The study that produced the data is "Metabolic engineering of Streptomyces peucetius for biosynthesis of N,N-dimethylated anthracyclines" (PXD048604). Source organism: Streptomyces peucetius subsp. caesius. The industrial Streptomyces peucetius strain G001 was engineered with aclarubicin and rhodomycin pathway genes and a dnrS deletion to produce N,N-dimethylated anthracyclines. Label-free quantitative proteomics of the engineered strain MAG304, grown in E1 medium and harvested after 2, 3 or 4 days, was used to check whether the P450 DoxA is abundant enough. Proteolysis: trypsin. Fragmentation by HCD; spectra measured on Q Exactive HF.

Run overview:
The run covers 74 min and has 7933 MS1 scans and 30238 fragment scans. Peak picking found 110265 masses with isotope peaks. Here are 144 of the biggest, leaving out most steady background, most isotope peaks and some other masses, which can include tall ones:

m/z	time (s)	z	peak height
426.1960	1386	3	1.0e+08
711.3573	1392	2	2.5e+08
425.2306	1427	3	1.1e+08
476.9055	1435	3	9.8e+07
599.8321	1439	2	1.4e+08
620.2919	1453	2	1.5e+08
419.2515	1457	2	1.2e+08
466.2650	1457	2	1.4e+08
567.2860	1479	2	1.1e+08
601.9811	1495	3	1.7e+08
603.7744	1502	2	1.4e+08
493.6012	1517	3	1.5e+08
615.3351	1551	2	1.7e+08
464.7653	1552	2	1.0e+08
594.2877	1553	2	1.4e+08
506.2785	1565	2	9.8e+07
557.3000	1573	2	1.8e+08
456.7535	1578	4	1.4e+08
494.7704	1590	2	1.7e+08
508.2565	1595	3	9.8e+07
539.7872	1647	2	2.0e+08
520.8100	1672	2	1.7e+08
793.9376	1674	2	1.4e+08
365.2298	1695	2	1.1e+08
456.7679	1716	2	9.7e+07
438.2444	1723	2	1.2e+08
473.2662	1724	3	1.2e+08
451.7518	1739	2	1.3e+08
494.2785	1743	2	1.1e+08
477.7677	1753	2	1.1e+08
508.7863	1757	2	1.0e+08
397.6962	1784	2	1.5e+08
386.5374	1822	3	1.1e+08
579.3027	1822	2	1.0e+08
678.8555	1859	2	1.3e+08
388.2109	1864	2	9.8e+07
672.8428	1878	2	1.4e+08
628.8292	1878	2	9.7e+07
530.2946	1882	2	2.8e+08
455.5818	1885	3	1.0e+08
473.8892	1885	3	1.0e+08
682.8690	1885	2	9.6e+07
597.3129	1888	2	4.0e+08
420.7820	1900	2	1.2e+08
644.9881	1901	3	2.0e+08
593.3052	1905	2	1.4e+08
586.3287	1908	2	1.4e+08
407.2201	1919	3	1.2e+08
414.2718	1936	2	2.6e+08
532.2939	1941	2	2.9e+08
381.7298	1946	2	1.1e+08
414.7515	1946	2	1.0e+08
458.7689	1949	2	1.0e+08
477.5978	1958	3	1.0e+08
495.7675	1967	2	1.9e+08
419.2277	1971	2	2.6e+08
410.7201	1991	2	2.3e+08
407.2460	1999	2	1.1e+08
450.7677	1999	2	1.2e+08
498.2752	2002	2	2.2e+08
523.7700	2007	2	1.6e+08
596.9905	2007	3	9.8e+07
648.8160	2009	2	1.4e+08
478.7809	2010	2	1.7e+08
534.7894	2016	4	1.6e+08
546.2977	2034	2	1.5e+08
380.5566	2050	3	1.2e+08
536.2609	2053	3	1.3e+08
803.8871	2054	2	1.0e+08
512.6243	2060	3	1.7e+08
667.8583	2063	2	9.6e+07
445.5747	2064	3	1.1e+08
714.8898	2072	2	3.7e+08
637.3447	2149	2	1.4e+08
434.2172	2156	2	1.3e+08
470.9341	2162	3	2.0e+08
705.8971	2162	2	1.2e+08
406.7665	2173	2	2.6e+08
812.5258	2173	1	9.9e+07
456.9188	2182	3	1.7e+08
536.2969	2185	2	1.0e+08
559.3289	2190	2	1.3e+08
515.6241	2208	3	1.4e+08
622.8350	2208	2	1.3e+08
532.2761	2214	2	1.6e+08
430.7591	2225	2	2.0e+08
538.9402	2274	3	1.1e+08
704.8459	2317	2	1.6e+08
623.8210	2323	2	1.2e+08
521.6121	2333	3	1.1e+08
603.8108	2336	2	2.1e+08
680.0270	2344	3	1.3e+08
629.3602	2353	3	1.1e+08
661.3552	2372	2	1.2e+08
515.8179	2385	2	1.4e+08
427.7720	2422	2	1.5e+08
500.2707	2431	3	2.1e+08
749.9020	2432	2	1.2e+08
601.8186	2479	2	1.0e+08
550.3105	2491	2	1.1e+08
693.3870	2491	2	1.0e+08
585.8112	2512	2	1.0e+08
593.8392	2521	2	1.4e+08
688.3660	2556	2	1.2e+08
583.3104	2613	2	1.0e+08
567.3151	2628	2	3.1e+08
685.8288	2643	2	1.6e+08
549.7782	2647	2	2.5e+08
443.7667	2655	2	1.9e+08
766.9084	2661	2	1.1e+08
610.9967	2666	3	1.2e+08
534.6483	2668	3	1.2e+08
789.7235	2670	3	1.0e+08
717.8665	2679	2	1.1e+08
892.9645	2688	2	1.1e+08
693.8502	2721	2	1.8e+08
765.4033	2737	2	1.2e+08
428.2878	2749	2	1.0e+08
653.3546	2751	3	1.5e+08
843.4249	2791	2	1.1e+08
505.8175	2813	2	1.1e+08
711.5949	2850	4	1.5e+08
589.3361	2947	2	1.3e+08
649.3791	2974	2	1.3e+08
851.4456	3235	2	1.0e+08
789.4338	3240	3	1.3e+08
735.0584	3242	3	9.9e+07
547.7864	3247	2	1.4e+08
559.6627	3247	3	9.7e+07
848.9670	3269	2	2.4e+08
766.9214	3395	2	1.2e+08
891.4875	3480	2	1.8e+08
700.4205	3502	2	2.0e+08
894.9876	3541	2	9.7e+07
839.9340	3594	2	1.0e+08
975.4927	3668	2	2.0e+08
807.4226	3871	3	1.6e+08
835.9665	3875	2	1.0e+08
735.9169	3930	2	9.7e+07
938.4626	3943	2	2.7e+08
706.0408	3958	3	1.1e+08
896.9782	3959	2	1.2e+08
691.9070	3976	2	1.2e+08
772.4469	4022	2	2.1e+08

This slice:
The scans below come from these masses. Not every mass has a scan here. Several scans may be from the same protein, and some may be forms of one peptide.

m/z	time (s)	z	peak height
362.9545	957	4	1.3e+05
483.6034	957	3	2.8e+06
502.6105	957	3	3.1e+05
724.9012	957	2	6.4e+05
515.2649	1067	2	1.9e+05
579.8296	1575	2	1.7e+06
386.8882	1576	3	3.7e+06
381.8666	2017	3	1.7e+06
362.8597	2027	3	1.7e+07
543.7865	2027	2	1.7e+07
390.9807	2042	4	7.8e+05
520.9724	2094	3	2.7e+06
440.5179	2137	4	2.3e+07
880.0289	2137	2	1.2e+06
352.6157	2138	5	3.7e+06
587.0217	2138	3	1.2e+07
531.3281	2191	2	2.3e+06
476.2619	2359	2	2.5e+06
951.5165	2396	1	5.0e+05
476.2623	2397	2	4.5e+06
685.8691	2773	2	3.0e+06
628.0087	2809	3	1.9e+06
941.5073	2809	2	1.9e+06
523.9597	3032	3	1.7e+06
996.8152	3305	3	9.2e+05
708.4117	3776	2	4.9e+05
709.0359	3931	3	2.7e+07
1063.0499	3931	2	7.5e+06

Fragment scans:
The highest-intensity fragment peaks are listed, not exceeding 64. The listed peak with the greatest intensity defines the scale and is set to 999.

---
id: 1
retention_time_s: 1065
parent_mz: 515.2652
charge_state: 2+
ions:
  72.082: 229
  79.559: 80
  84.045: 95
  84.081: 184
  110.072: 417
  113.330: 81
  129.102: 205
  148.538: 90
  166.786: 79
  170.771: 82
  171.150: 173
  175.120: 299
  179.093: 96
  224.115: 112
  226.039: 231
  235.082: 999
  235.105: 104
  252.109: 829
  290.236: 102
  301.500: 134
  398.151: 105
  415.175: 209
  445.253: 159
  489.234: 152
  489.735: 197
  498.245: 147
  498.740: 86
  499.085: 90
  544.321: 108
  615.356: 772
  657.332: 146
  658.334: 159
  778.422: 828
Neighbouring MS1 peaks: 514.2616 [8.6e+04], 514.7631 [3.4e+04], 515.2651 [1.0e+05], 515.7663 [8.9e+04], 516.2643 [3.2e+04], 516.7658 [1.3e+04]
Best match: NHYAVAAQR, probability 99%
Fragment matches: 72.082 = Imm-V, 84.045 = Imm-Q-NH3, 110.072 = Imm-H, 175.120 = y(1), 224.115 = a(2), 235.082 = b(2)-NH3, 252.109 = b(2), 415.175 = b(3), 445.253 = y(4), 544.321 = y(5), 615.356 = y(6), 778.422 = y(7)

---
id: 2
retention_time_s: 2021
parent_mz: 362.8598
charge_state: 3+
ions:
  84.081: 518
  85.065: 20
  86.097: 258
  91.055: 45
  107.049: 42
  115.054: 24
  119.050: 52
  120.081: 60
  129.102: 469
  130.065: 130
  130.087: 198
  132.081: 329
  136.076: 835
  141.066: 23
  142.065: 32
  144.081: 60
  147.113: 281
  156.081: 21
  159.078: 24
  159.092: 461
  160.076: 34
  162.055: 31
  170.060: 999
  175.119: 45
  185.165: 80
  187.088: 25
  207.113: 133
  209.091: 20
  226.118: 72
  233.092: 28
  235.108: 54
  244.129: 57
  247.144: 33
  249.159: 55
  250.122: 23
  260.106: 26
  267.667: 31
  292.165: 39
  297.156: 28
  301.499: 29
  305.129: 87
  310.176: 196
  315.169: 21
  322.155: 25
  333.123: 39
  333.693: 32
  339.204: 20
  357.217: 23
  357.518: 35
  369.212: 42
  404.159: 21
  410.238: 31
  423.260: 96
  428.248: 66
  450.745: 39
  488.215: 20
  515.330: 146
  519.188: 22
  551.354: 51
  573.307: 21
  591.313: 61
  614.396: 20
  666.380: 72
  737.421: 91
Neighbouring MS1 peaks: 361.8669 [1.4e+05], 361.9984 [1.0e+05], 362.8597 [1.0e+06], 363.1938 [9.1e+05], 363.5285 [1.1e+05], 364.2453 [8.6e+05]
Best match: WYADKLYK, probability 99%
Source protein: Small ribosomal subunit protein uS3 (rpsC, A0ABY6ID65)
Fragment matches: 84.081 = Imm-K-NH3, 86.097 = Imm-L/I, 129.102 = y(1)-H2O, 130.087 = y(1)-NH3, 136.076 = Imm-Y, 147.113 = y(1), 159.092 = Imm-W, 267.667 = y(4)-NH3++, 292.165 = y(2)-H2O, 310.176 = y(2), 322.155 = a(2), 333.693 = y(5)++, 369.212 = y(6)++, 423.260 = y(3), 428.248 = int(ADKL), 450.745 = y(7)++, 551.354 = y(4), 666.380 = y(5), 737.421 = y(6)

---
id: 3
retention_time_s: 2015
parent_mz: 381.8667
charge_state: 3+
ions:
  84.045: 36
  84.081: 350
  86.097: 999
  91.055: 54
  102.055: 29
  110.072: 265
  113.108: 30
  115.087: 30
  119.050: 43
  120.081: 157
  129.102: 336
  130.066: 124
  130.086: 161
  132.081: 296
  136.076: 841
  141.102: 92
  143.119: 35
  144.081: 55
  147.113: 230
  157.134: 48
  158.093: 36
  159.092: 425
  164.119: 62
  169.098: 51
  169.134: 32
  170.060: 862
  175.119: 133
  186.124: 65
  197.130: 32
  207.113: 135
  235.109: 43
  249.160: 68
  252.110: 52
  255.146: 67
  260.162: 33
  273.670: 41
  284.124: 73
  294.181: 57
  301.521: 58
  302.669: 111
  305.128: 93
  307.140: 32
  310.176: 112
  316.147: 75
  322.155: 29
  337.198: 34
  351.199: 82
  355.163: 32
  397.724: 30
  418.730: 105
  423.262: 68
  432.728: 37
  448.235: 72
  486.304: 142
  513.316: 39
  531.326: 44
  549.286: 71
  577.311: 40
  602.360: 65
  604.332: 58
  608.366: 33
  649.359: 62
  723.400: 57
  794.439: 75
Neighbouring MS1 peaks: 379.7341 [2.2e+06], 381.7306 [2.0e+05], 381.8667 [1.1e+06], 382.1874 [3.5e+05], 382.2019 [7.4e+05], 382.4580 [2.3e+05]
Relative to scan 2, this peptide measures about 57.02 Da heavier. Recurring here: that scan's y(1), y(2) and y(3). Moved by the same mass, divided by the ion's charge: scan 2's y(4) to 608.366, y(5) to 723.400, y(6) to 794.439, y(6)++ to 397.724.
Best match: WYADK[Carbamidomethyl]LYK, probability 70%
Source protein: Small ribosomal subunit protein uS3 (rpsC, A0ABY6ID65), if the peptide is right
Fragment matches: 84.081 = Imm-K-NH3, 86.097 = Imm-L/I, 129.102 = y(1)-H2O, 130.086 = y(1)-NH3, 136.076 = Imm-Y, 147.113 = y(1), 159.092 = Imm-W, 310.176 = y(2), 322.155 = a(2), 397.724 = y(6)++, 423.262 = y(3), 608.366 = y(4), 723.400 = y(5), 794.439 = y(6)

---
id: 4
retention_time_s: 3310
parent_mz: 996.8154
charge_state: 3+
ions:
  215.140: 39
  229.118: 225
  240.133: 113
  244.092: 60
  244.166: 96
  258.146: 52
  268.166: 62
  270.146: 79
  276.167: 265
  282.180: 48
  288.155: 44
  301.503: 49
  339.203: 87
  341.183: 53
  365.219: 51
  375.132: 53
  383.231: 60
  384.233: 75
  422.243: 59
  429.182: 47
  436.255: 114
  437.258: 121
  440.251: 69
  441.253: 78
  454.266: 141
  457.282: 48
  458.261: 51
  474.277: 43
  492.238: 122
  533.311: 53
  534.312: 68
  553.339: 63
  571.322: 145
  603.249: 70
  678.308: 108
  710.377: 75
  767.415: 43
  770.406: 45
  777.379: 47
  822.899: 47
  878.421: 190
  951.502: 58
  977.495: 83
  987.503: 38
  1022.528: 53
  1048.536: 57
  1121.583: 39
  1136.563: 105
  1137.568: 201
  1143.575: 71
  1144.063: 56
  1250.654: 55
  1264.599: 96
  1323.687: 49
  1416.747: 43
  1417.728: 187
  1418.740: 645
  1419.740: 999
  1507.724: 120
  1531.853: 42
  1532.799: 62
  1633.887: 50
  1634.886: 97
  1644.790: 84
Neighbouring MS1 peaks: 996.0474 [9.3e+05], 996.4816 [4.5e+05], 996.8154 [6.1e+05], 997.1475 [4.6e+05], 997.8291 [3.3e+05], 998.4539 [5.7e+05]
Best match: VEMNEVDATLLQHSGVSEAVTVADTDTR at M+1, probability 85%
Fragment matches: 229.118 = b(2), 276.167 = y(2), 375.132 = int(EMN), 492.238 = y(4), 603.249 = b(5), 678.308 = y(6), 777.379 = y(7), 822.899 = y(16)++, 878.421 = y(8), 977.495 = y(9), 1048.536 = y(10), 1143.575 = y(22)++, 1264.599 = y(12), 1507.724 = y(15), 1644.790 = y(16)

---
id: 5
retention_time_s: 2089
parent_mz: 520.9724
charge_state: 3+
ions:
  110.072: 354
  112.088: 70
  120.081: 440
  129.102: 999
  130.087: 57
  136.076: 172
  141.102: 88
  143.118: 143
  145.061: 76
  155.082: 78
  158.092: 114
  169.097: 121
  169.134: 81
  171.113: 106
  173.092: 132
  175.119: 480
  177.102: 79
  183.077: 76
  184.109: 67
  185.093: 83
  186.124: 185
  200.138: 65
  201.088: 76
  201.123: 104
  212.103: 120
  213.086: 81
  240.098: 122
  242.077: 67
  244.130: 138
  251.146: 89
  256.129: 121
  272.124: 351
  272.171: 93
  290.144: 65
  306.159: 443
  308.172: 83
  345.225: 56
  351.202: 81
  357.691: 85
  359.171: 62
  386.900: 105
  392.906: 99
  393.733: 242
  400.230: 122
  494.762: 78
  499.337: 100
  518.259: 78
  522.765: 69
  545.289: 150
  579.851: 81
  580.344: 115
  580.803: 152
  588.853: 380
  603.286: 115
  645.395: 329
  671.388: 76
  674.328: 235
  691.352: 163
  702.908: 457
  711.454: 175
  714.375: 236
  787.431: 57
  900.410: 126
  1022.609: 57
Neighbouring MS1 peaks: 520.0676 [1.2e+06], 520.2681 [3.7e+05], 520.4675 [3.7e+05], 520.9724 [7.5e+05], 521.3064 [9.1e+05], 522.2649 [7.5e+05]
Best match: [Carbamidomethyl]-VDIHTARPGIVIGR, probability 35%
Source protein: Small ribosomal subunit protein uS3 (rpsC, A0ABY6ID65), if the peptide is right
Fragment matches: 110.072 = Imm-H, 112.088 = Imm-R-NH3, 129.102 = a(1), 143.118 = int(GI-CO), 155.082 = int(PG), 158.092 = y(1)-NH3, 171.113 = int(GI), 173.092 = int(TA), 175.119 = y(1), 244.130 = a(2), 272.124 = b(2), 345.225 = y(3), 392.906 = y(11)+++, 579.851 = y(11)-H2O++, 580.344 = y(11)-NH3++, 588.853 = y(11)++, 645.395 = y(12)++, 702.908 = y(13)++, 711.454 = y(7), 1022.609 = y(10)-NH3

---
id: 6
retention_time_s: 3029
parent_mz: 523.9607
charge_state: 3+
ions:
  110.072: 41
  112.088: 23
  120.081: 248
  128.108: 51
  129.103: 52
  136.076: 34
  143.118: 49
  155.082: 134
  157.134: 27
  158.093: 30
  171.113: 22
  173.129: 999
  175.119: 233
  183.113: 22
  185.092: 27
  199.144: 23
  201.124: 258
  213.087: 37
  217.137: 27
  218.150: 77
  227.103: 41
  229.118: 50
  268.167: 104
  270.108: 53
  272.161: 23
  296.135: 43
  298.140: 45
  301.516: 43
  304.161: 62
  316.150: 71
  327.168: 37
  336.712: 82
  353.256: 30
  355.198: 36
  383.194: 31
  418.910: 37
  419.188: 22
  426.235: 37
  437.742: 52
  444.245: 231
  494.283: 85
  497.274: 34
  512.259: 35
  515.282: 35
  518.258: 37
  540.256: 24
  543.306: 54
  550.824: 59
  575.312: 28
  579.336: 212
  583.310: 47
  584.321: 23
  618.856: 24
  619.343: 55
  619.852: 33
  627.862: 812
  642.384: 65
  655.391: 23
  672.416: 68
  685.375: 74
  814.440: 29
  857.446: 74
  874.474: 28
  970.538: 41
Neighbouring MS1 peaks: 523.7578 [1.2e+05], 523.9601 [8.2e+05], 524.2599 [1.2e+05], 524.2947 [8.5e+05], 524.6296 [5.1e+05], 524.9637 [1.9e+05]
Best match: SLDPGLLSDEVLRR, probability 99%
Fragment matches: 112.088 = Imm-R-NH3, 143.118 = int(GL-CO), 155.082 = int(PG), 158.093 = y(1)-NH3, 171.113 = int(GL), 173.129 = a(2), 175.119 = y(1), 183.113 = b(2)-H2O, 185.092 = int(DP-CO), 201.124 = b(2), 213.087 = int(DP), 229.118 = int(LD), 268.167 = int(PGL), 270.108 = int(DPG), 298.140 = b(3)-H2O, 316.150 = b(3), 336.712 = y(5)++, 383.194 = int(LDPG), 418.910 = y(11)+++, 437.742 = y(7)++, 494.283 = y(8)++, 550.824 = y(9)++, 579.336 = y(10)++, 583.310 = b(6), 618.856 = y(11)-H2O++, 619.343 = y(11)-NH3++, 627.862 = y(11)++, 655.391 = y(5)-NH3, 672.416 = y(5), 685.375 = y(12)++, 857.446 = y(7)-NH3, 874.474 = y(7), 970.538 = y(8)-NH3

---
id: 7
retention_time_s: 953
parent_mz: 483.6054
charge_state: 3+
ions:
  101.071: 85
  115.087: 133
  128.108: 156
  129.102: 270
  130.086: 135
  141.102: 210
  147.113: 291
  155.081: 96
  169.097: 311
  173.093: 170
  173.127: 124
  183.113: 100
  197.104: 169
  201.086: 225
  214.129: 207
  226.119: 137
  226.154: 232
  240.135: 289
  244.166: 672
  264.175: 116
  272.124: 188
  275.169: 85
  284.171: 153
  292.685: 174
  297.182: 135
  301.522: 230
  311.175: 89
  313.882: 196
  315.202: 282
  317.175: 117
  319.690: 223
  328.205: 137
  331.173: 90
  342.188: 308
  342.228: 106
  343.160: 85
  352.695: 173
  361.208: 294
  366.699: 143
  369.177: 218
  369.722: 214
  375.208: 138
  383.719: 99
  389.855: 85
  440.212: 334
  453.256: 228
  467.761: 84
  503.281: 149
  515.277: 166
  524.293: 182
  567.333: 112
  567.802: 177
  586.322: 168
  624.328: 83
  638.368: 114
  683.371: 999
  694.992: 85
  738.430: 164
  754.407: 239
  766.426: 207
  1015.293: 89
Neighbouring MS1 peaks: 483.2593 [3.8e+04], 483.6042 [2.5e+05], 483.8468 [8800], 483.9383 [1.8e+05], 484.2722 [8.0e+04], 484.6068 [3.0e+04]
Best match: GRKPQQAPAAEAPK, probability 99%
Source protein: Small ribosomal subunit protein uS3 (rpsC, A0ABY6ID65)
Fragment matches: 101.071 = Imm-Q, 129.102 = y(1)-H2O, 130.086 = y(1)-NH3, 141.102 = int(AP-CO), 147.113 = y(1), 169.097 = int(AP), 173.093 = int(AE-CO), 197.104 = b(2)-NH3, 201.086 = int(AE), 214.129 = b(2), 226.119 = int(PQ), 226.154 = y(2)-H2O, 240.135 = int(APA), 244.166 = y(2), 272.124 = int(AAE), 275.169 = b(5)-H2O++, 284.171 = b(5)++, 315.202 = y(3), 342.188 = y(7)++, 342.228 = b(3), 343.160 = int(AAEA), 369.177 = int(PAAE), 375.208 = b(7)-NH3++, 383.719 = b(7)++, 440.212 = int(PAAEA), 467.761 = b(9)++, 503.281 = b(10)++, 515.277 = y(5), 567.333 = b(5), 567.802 = b(11)++, 586.322 = y(6), 683.371 = y(7), 738.430 = a(7), 754.407 = y(8), 766.426 = b(7)

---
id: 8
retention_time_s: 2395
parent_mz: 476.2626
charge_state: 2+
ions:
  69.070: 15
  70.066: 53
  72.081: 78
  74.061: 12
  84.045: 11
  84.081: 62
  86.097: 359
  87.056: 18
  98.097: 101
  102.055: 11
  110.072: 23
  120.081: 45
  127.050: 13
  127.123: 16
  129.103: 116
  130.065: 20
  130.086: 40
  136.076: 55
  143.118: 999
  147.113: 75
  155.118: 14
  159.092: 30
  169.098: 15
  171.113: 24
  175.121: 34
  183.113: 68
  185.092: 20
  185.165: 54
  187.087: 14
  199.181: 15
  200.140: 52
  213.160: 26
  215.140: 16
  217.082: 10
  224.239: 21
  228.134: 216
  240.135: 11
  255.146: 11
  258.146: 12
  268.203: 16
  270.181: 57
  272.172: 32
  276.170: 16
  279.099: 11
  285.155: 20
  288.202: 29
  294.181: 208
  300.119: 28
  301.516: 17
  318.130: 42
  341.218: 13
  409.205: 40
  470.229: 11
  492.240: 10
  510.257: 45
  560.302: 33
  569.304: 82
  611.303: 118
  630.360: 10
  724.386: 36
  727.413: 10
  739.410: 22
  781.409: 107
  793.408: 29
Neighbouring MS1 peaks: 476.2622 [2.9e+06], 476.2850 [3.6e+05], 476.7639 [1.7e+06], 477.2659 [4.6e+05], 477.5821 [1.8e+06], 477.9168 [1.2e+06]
Best match: [Carbamidomethyl]-LGITTDFK, probability 90%
Source protein: Small ribosomal subunit protein uS3 (rpsC, A0ABY6ID65)
Fragment matches: 74.061 = Imm-T, 84.081 = Imm-K-NH3, 86.097 = Imm-L/I, 120.081 = Imm-F, 129.103 = y(1)-H2O, 130.086 = y(1)-NH3, 143.118 = a(1), 147.113 = y(1), 171.113 = b(1), 200.140 = a(2), 215.140 = int(IT), 217.082 = int(TD), 228.134 = b(2), 276.170 = y(2)-H2O, 294.181 = y(2), 300.119 = int(TTD-H2O), 318.130 = int(TTD), 341.218 = b(3), 409.205 = y(3), 492.240 = y(4)-H2O, 510.257 = y(4), 611.303 = y(5), 724.386 = y(6), 781.409 = y(7)

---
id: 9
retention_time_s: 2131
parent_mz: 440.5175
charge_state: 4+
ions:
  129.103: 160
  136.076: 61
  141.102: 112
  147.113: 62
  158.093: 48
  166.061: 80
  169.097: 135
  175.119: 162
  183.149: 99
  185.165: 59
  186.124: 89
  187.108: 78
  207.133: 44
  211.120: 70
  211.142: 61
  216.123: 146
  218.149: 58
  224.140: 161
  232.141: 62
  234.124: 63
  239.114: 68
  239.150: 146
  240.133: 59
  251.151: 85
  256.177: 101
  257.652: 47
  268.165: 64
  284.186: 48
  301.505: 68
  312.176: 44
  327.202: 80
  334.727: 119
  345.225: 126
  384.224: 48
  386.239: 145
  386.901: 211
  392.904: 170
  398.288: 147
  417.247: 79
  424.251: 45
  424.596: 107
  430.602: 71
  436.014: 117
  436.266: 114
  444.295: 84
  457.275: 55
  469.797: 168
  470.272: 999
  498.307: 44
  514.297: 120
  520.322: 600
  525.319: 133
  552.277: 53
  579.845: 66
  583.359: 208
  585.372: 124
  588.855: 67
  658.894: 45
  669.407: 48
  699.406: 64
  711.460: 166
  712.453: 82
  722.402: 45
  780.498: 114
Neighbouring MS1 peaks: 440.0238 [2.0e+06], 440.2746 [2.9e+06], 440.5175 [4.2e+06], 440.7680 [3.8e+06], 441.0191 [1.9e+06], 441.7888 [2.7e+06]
Best match: VRVDIHTARPGIVIGR, probability 99%
Source protein: Small ribosomal subunit protein uS3 (rpsC, A0ABY6ID65)
Fragment matches: 158.093 = y(1)-NH3, 175.119 = y(1), 211.120 = int(HT-CO), 232.141 = y(2), 239.114 = int(HT), 239.150 = b(2)-NH3, 251.151 = int(IH), 256.177 = b(2), 268.165 = int(PGI), 345.225 = y(3), 392.904 = y(11)+++, 430.602 = y(12)+++, 436.014 = precursor-H2O++++, 436.266 = precursor-NH3++++, 444.295 = y(4), 469.797 = y(9)++, 470.272 = b(4), 520.322 = y(10)++, 579.845 = y(11)-H2O++, 583.359 = b(5), 588.855 = y(11)++, 699.406 = b(13)-NH3++, 711.460 = y(7)

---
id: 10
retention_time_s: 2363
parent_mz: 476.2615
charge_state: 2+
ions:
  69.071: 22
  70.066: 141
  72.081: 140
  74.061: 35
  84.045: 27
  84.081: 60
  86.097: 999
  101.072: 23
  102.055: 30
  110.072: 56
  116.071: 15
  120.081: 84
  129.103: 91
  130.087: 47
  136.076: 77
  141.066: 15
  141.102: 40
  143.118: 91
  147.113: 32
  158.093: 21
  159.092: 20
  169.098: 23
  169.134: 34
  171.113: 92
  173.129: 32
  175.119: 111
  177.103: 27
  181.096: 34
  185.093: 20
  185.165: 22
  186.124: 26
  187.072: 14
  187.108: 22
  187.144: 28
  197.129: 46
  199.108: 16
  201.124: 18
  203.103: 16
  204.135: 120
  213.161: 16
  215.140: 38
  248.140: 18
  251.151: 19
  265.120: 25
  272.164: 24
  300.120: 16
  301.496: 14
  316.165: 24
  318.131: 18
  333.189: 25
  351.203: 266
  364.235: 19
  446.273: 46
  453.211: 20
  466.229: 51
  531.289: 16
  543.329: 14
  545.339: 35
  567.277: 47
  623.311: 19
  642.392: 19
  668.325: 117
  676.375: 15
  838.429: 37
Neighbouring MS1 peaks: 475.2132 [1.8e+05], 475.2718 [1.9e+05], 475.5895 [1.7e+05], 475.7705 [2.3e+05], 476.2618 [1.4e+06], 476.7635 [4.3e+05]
Best match: LGITTDFK[Carbamidomethyl], probability 75%
Source protein: Small ribosomal subunit protein uS3 (rpsC, A0ABY6ID65), if the peptide is right
Fragment matches: 74.061 = Imm-T, 86.097 = Imm-L/I, 120.081 = Imm-F, 143.118 = a(2), 171.113 = b(2), 185.093 = int(TT-H2O), 186.124 = y(1)-H2O, 187.108 = y(1)-NH3, 187.144 = int(IT-CO), 197.129 = int(IT-H2O), 203.103 = int(TT), 204.135 = y(1), 215.140 = int(IT), 300.120 = int(TTD-H2O), 318.131 = int(TTD), 351.203 = y(2), 466.229 = y(3), 567.277 = y(4), 668.325 = y(5), 838.429 = y(7)

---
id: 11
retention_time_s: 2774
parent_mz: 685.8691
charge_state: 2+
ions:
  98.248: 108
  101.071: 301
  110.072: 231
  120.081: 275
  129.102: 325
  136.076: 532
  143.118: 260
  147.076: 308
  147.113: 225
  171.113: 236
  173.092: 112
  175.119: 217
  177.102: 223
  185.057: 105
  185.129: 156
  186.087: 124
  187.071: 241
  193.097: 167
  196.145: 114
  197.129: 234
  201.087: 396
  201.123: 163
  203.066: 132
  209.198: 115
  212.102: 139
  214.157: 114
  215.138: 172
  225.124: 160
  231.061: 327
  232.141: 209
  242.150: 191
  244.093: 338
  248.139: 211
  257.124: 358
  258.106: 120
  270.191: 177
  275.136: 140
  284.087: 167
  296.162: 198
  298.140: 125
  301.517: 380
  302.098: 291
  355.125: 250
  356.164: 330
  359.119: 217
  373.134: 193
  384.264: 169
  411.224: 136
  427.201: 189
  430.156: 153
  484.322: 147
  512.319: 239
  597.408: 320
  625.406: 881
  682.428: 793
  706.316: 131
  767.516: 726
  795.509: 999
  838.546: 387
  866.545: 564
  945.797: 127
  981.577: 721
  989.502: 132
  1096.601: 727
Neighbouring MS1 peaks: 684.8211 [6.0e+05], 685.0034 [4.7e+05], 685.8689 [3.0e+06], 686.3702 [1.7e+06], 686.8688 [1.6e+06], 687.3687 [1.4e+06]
Best match: IRELLGLADDQGA, probability 99%
Fragment matches: 101.071 = Imm-Q, 147.076 = y(2), 242.150 = int(GLA), 257.124 = y(3)-H2O, 258.106 = y(3)-NH3, 270.191 = b(2), 275.136 = y(3), 302.098 = int(ADD), 359.119 = int(DDQ), 373.134 = y(4)-NH3, 430.156 = int(ADDQ), 484.322 = a(4), 512.319 = b(4), 597.408 = a(5), 625.406 = b(5), 682.428 = b(6), 767.516 = a(7), 795.509 = b(7), 838.546 = a(8), 866.545 = b(8), 981.577 = b(9), 1096.601 = b(10)

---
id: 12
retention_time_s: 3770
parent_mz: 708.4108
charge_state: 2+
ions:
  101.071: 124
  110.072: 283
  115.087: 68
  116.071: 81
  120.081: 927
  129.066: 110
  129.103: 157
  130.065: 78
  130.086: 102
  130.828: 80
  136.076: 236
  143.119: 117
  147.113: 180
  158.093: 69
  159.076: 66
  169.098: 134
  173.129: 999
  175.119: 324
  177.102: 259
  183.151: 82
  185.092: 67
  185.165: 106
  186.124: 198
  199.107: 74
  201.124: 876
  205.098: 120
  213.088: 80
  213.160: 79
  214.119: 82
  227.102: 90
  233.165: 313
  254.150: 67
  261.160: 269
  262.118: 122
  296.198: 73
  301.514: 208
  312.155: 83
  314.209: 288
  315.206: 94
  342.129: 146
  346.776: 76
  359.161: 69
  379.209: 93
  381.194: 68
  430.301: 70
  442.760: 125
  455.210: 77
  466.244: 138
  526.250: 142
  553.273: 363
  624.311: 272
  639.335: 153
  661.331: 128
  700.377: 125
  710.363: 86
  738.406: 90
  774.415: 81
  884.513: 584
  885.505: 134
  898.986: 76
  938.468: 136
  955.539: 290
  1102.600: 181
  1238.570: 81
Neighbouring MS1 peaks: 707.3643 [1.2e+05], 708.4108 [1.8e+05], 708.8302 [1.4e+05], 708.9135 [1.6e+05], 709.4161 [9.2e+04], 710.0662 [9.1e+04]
Best match: TVLFAPEDLALVK, probability 99%
Source protein: DNA replication and repair protein RecF (recF, A0ABY6I8W6)
Fragment matches: 120.081 = Imm-F, 129.103 = y(1)-H2O, 130.086 = y(1)-NH3, 147.113 = y(1), 169.098 = int(AP), 173.129 = a(2), 185.165 = int(VL-CO), 199.107 = int(PE-CO), 201.124 = b(2), 213.160 = int(VL), 227.102 = int(PE), 233.165 = int(LF-CO), 261.160 = int(LF), 296.198 = b(3)-H2O, 314.209 = b(3), 342.129 = int(PED), 430.301 = y(4), 442.760 = y(8)++, 526.250 = int(PEDLA), 639.335 = int(PEDLAL), 884.513 = y(8), 955.539 = y(9), 1102.600 = y(10)

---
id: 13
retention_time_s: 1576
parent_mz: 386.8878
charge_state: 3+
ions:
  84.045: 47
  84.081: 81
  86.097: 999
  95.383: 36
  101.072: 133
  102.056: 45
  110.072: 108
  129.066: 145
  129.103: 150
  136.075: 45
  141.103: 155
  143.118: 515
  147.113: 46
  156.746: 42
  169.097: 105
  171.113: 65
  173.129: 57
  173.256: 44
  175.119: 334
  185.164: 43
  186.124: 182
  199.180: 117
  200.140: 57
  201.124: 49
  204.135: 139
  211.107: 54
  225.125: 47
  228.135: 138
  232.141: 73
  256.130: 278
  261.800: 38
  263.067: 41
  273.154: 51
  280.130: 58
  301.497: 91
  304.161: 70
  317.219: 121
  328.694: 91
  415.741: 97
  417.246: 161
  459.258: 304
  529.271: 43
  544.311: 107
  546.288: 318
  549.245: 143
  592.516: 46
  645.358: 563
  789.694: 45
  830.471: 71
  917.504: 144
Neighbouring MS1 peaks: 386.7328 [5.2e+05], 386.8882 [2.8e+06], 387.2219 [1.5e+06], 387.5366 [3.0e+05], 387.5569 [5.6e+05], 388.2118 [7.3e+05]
Best match: AGISK[Carbamidomethyl]VEIER, probability 90%
Source protein: Small ribosomal subunit protein uS3 (rpsC, A0ABY6ID65)
Fragment matches: 84.045 = Imm-E-H2O, 86.097 = Imm-L/I, 101.072 = a(2), 102.056 = Imm-E, 129.066 = b(2), 143.118 = int(GI-CO), 171.113 = int(GI), 173.129 = int(IS-CO), 175.119 = y(1), 201.124 = int(IS), 273.154 = int(SK[Carbamidomethyl]), 304.161 = y(2), 415.741 = y(6)++, 417.246 = y(3), 459.258 = y(7)++, 544.311 = y(9)++, 546.288 = y(4), 645.358 = y(5), 830.471 = y(6), 917.504 = y(7)

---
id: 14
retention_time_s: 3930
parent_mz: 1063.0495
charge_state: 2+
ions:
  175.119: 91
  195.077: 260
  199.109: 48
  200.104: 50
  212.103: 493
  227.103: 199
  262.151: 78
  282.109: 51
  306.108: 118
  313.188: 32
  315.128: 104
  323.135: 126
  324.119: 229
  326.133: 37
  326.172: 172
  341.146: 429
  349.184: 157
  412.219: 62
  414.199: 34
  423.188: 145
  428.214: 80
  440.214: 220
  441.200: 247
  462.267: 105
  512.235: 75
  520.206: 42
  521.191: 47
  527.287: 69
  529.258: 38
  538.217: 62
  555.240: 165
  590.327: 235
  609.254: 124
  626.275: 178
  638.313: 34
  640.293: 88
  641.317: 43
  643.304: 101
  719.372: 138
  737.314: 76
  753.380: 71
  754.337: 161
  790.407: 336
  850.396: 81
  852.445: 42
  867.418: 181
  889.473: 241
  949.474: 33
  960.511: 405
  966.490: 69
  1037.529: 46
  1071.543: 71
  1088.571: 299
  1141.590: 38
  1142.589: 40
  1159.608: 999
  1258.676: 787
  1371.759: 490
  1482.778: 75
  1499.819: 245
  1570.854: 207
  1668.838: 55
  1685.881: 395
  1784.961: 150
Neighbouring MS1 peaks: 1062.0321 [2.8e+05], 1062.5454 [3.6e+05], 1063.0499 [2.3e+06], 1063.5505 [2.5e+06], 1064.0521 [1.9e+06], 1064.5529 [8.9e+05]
Best match: NPEVDAQLVAQAVAEQLSSR, probability 99%
Source protein: Small ribosomal subunit protein uS3 (rpsC, A0ABY6ID65)
Fragment matches: 175.119 = y(1), 195.077 = b(2)-NH3, 199.109 = int(PE-CO), 200.104 = int(AQ), 212.103 = b(2), 227.103 = int(PE), 262.151 = y(2), 313.188 = int(AQL), 315.128 = int(DAQ), 323.135 = b(3)-H2O, 324.119 = b(3)-NH3, 326.172 = int(PEV), 341.146 = b(3), 349.184 = y(3), 412.219 = a(4), 414.199 = int(VDAQ), 423.188 = b(4)-NH3, 428.214 = int(DAQL), 440.214 = b(4), 441.200 = int(PEVD), 462.267 = y(4), 512.235 = int(PEVDA), 538.217 = b(5)-NH3, 555.240 = b(5), 590.327 = y(5), 609.254 = b(6)-NH3, 626.275 = b(6), 640.293 = int(PEVDAQ), 719.372 = y(6), 737.314 = b(7)-NH3, 754.337 = b(7), 790.407 = y(7), 850.396 = b(8)-NH3, 867.418 = b(8), 889.473 = y(8), 960.511 = y(9), 966.490 = b(9), 1037.529 = b(10), 1071.543 = y(10)-NH3, 1088.571 = y(10), 1141.590 = y(11)-H2O, 1142.589 = y(11)-NH3, 1159.608 = y(11), 1258.676 = y(12), 1371.759 = y(13), 1499.819 = y(14), 1570.854 = y(15), 1685.881 = y(16), 1784.961 = y(17)

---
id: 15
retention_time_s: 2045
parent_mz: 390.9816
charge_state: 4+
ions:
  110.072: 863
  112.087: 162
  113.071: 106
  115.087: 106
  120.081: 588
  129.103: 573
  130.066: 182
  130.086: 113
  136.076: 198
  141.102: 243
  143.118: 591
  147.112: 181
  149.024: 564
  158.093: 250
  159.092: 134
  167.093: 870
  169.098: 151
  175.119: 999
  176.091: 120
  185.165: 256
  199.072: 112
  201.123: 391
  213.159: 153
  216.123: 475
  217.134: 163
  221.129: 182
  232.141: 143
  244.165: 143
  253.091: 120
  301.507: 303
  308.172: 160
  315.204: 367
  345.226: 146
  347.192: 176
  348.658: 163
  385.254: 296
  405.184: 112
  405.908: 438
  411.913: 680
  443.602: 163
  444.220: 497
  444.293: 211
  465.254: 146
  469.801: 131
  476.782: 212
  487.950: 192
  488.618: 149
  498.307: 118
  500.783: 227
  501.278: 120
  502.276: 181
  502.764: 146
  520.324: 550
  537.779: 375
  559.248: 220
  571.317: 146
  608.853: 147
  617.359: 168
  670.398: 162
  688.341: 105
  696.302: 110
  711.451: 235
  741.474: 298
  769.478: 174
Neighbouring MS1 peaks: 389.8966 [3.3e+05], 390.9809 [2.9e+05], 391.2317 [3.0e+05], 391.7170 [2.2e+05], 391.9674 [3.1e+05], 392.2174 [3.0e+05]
Best match: [Carbamidomethyl]-VDIHTARPGIVIGR, probability 45% / VDIH[Carbamidomethyl]TARPGIVIGR, probability 25%
Source protein: Small ribosomal subunit protein uS3 (rpsC, A0ABY6ID65), if the peptide is right
Fragment matches for the leading candidate: 110.072 = Imm-H, 112.087 = Imm-R-NH3, 129.103 = a(1), 158.093 = y(1)-NH3, 175.119 = y(1), 232.141 = y(2), 345.226 = y(3), 444.293 = y(4), 465.254 = b(8)-H2O++, 469.801 = y(9)++, 502.764 = b(9)++, 520.324 = y(10)++, 608.853 = b(11)++, 711.451 = y(7)

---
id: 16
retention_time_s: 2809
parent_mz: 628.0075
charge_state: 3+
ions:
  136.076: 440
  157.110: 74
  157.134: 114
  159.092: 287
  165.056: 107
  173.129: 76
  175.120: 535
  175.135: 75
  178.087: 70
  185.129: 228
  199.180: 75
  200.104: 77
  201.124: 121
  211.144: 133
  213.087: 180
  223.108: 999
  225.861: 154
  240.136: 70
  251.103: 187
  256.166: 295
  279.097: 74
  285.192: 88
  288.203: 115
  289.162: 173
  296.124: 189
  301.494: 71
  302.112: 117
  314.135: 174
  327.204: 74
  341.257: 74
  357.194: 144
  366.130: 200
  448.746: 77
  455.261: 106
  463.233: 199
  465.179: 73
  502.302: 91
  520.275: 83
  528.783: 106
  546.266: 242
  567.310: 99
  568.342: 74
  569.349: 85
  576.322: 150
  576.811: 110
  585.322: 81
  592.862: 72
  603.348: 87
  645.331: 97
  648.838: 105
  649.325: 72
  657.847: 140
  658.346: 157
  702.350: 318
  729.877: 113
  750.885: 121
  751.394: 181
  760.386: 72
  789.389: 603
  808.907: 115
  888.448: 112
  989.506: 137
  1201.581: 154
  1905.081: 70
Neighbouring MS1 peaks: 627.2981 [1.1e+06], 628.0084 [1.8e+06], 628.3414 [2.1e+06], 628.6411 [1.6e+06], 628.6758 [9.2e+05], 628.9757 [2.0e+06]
Best match: IAAIAAGLPDTVSGVQENR, probability 99%
Fragment matches: 157.110 = y(1)-H2O, 157.134 = a(2), 175.120 = y(1), 185.129 = b(2), 200.104 = int(AAG), 256.166 = b(3), 289.162 = y(2), 296.124 = int(PDT-H2O), 314.135 = int(PDT), 327.204 = int(AAIA), 546.266 = y(4), 568.342 = b(7), 645.331 = y(5), 648.838 = y(12)-H2O++, 649.325 = y(12)-NH3++, 657.847 = y(12)++, 658.346 = y(12)++ isotope, 702.350 = y(6), 789.389 = y(7), 888.448 = y(8), 989.506 = y(9), 1201.581 = y(11)

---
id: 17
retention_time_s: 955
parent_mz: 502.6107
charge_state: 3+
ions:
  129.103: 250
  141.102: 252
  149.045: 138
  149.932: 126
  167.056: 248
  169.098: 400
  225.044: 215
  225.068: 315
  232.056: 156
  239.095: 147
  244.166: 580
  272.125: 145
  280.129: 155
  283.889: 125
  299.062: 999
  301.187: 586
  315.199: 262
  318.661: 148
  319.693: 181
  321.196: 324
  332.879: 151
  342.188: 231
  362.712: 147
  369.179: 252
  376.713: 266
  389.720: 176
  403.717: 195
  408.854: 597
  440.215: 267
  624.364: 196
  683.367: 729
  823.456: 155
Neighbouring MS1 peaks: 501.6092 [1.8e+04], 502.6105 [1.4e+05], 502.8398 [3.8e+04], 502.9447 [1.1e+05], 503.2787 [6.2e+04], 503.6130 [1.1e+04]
Best match: GRK[Carbamidomethyl]PQQAPAAEAPK, probability 25% / [Carbamidomethyl]-GRKPQQAPAAEAPK, probability 10%
Source protein: Small ribosomal subunit protein uS3 (rpsC, A0ABY6ID65), if the peptide is right
Fragment matches for the leading candidate: 129.103 = y(1)-H2O, 244.166 = y(2), 272.125 = int(AAE), 315.199 = y(3), 342.188 = y(7)++, 369.179 = int(PAAE), 376.713 = b(6)++, 403.717 = b(7)-NH3++, 440.215 = int(PAAEA), 624.364 = b(5), 683.367 = y(7), 823.456 = b(7)

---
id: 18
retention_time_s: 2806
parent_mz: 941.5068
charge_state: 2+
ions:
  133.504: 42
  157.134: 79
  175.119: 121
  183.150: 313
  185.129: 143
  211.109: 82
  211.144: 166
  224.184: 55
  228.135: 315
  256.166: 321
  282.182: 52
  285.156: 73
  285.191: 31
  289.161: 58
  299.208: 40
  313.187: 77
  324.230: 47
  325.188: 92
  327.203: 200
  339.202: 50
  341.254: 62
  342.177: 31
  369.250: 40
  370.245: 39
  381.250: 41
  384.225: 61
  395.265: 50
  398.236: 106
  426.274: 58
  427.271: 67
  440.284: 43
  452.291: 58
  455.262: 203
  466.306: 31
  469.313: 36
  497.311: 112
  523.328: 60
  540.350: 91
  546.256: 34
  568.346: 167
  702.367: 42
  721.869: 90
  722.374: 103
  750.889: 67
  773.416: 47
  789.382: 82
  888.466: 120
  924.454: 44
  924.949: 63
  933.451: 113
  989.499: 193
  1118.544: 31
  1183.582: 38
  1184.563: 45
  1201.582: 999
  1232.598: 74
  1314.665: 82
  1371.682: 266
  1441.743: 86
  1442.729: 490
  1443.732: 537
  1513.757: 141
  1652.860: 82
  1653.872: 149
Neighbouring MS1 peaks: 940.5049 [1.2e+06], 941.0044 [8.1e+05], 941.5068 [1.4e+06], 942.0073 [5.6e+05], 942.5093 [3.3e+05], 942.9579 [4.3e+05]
Same neutral mass as scan 16, in a different charge state and at about the same time. Shared peaks include scan 16's b(7), y(1), y(2), y(4), y(7), y(8), y(9) and y(11).
Best match: IAAIAAGLPDTVSGVQENR, probability 99%
Fragment matches: 157.134 = a(2), 175.119 = y(1), 183.150 = int(LP-CO), 185.129 = b(2), 211.144 = int(LP), 228.135 = int(VQ), 256.166 = b(3), 285.156 = int(GVQ), 289.161 = y(2), 313.187 = int(IAAG), 327.203 = int(AAIA), 339.202 = int(AGLP), 341.254 = a(4), 369.250 = b(4), 440.284 = b(5), 540.350 = a(7), 546.256 = y(4), 568.346 = b(7), 721.869 = y(14)++, 722.374 = y(14)++ isotope, 789.382 = y(7), 888.466 = y(8), 989.499 = y(9), 1183.582 = y(11)-H2O, 1184.563 = y(11)-NH3, 1201.582 = y(11), 1314.665 = y(12), 1371.682 = y(13), 1442.729 = y(14), 1443.732 = y(14) isotope, 1513.757 = y(15)

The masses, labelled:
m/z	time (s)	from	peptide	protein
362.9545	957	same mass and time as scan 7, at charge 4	GRKPQQAPAAEAPK	rpsC
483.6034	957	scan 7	GRKPQQAPAAEAPK	rpsC
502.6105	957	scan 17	GRK[Carbamidomethyl]PQQAPAAEAPK (only a guess)	rpsC, if the peptide is right
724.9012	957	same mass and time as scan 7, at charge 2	GRKPQQAPAAEAPK	rpsC
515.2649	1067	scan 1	NHYAVAAQR	-
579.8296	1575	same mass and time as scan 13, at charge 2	AGISK[Carbamidomethyl]VEIER	rpsC
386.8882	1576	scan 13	AGISK[Carbamidomethyl]VEIER	rpsC
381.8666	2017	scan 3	WYADK[Carbamidomethyl]LYK (uncertain)	rpsC, if the peptide is right
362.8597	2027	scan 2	WYADKLYK	rpsC
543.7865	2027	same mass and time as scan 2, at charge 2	WYADKLYK	rpsC
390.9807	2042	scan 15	[Carbamidomethyl]-VDIHTARPGIVIGR (only a guess)	rpsC, if the peptide is right
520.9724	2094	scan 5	[Carbamidomethyl]-VDIHTARPGIVIGR (only a guess)	rpsC, if the peptide is right
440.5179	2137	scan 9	VRVDIHTARPGIVIGR	rpsC
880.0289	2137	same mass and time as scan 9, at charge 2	VRVDIHTARPGIVIGR	rpsC
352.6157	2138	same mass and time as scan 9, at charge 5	VRVDIHTARPGIVIGR	rpsC
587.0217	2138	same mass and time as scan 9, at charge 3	VRVDIHTARPGIVIGR	rpsC
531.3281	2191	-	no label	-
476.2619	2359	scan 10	LGITTDFK[Carbamidomethyl] (uncertain)	rpsC, if the peptide is right
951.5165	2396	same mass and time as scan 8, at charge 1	[Carbamidomethyl]-LGITTDFK	rpsC
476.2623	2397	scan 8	[Carbamidomethyl]-LGITTDFK	rpsC
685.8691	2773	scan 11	IRELLGLADDQGA	-
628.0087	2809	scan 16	IAAIAAGLPDTVSGVQENR	-
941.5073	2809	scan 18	IAAIAAGLPDTVSGVQENR	-
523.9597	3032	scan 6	SLDPGLLSDEVLRR	-
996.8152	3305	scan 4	VEMNEVDATLLQHSGVSEAVTVADTDTR at M+1	-
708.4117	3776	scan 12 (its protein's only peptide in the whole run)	TVLFAPEDLALVK	recF (rests on one peptide)
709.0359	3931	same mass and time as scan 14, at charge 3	NPEVDAQLVAQAVAEQLSSR	rpsC
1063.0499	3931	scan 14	NPEVDAQLVAQAVAEQLSSR	rpsC

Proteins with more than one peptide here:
- Scans 2, 7, 8, 9, 13 and 14: 6 peptides of Small ribosomal subunit protein uS3 (rpsC, A0ABY6ID65). These scans cover residues 12-19, 22-29, 49-58, 63-78, 107-126 and 246-259 of its 276 residues. Scans 3, 5, 10, 15 and 17 may belong here too.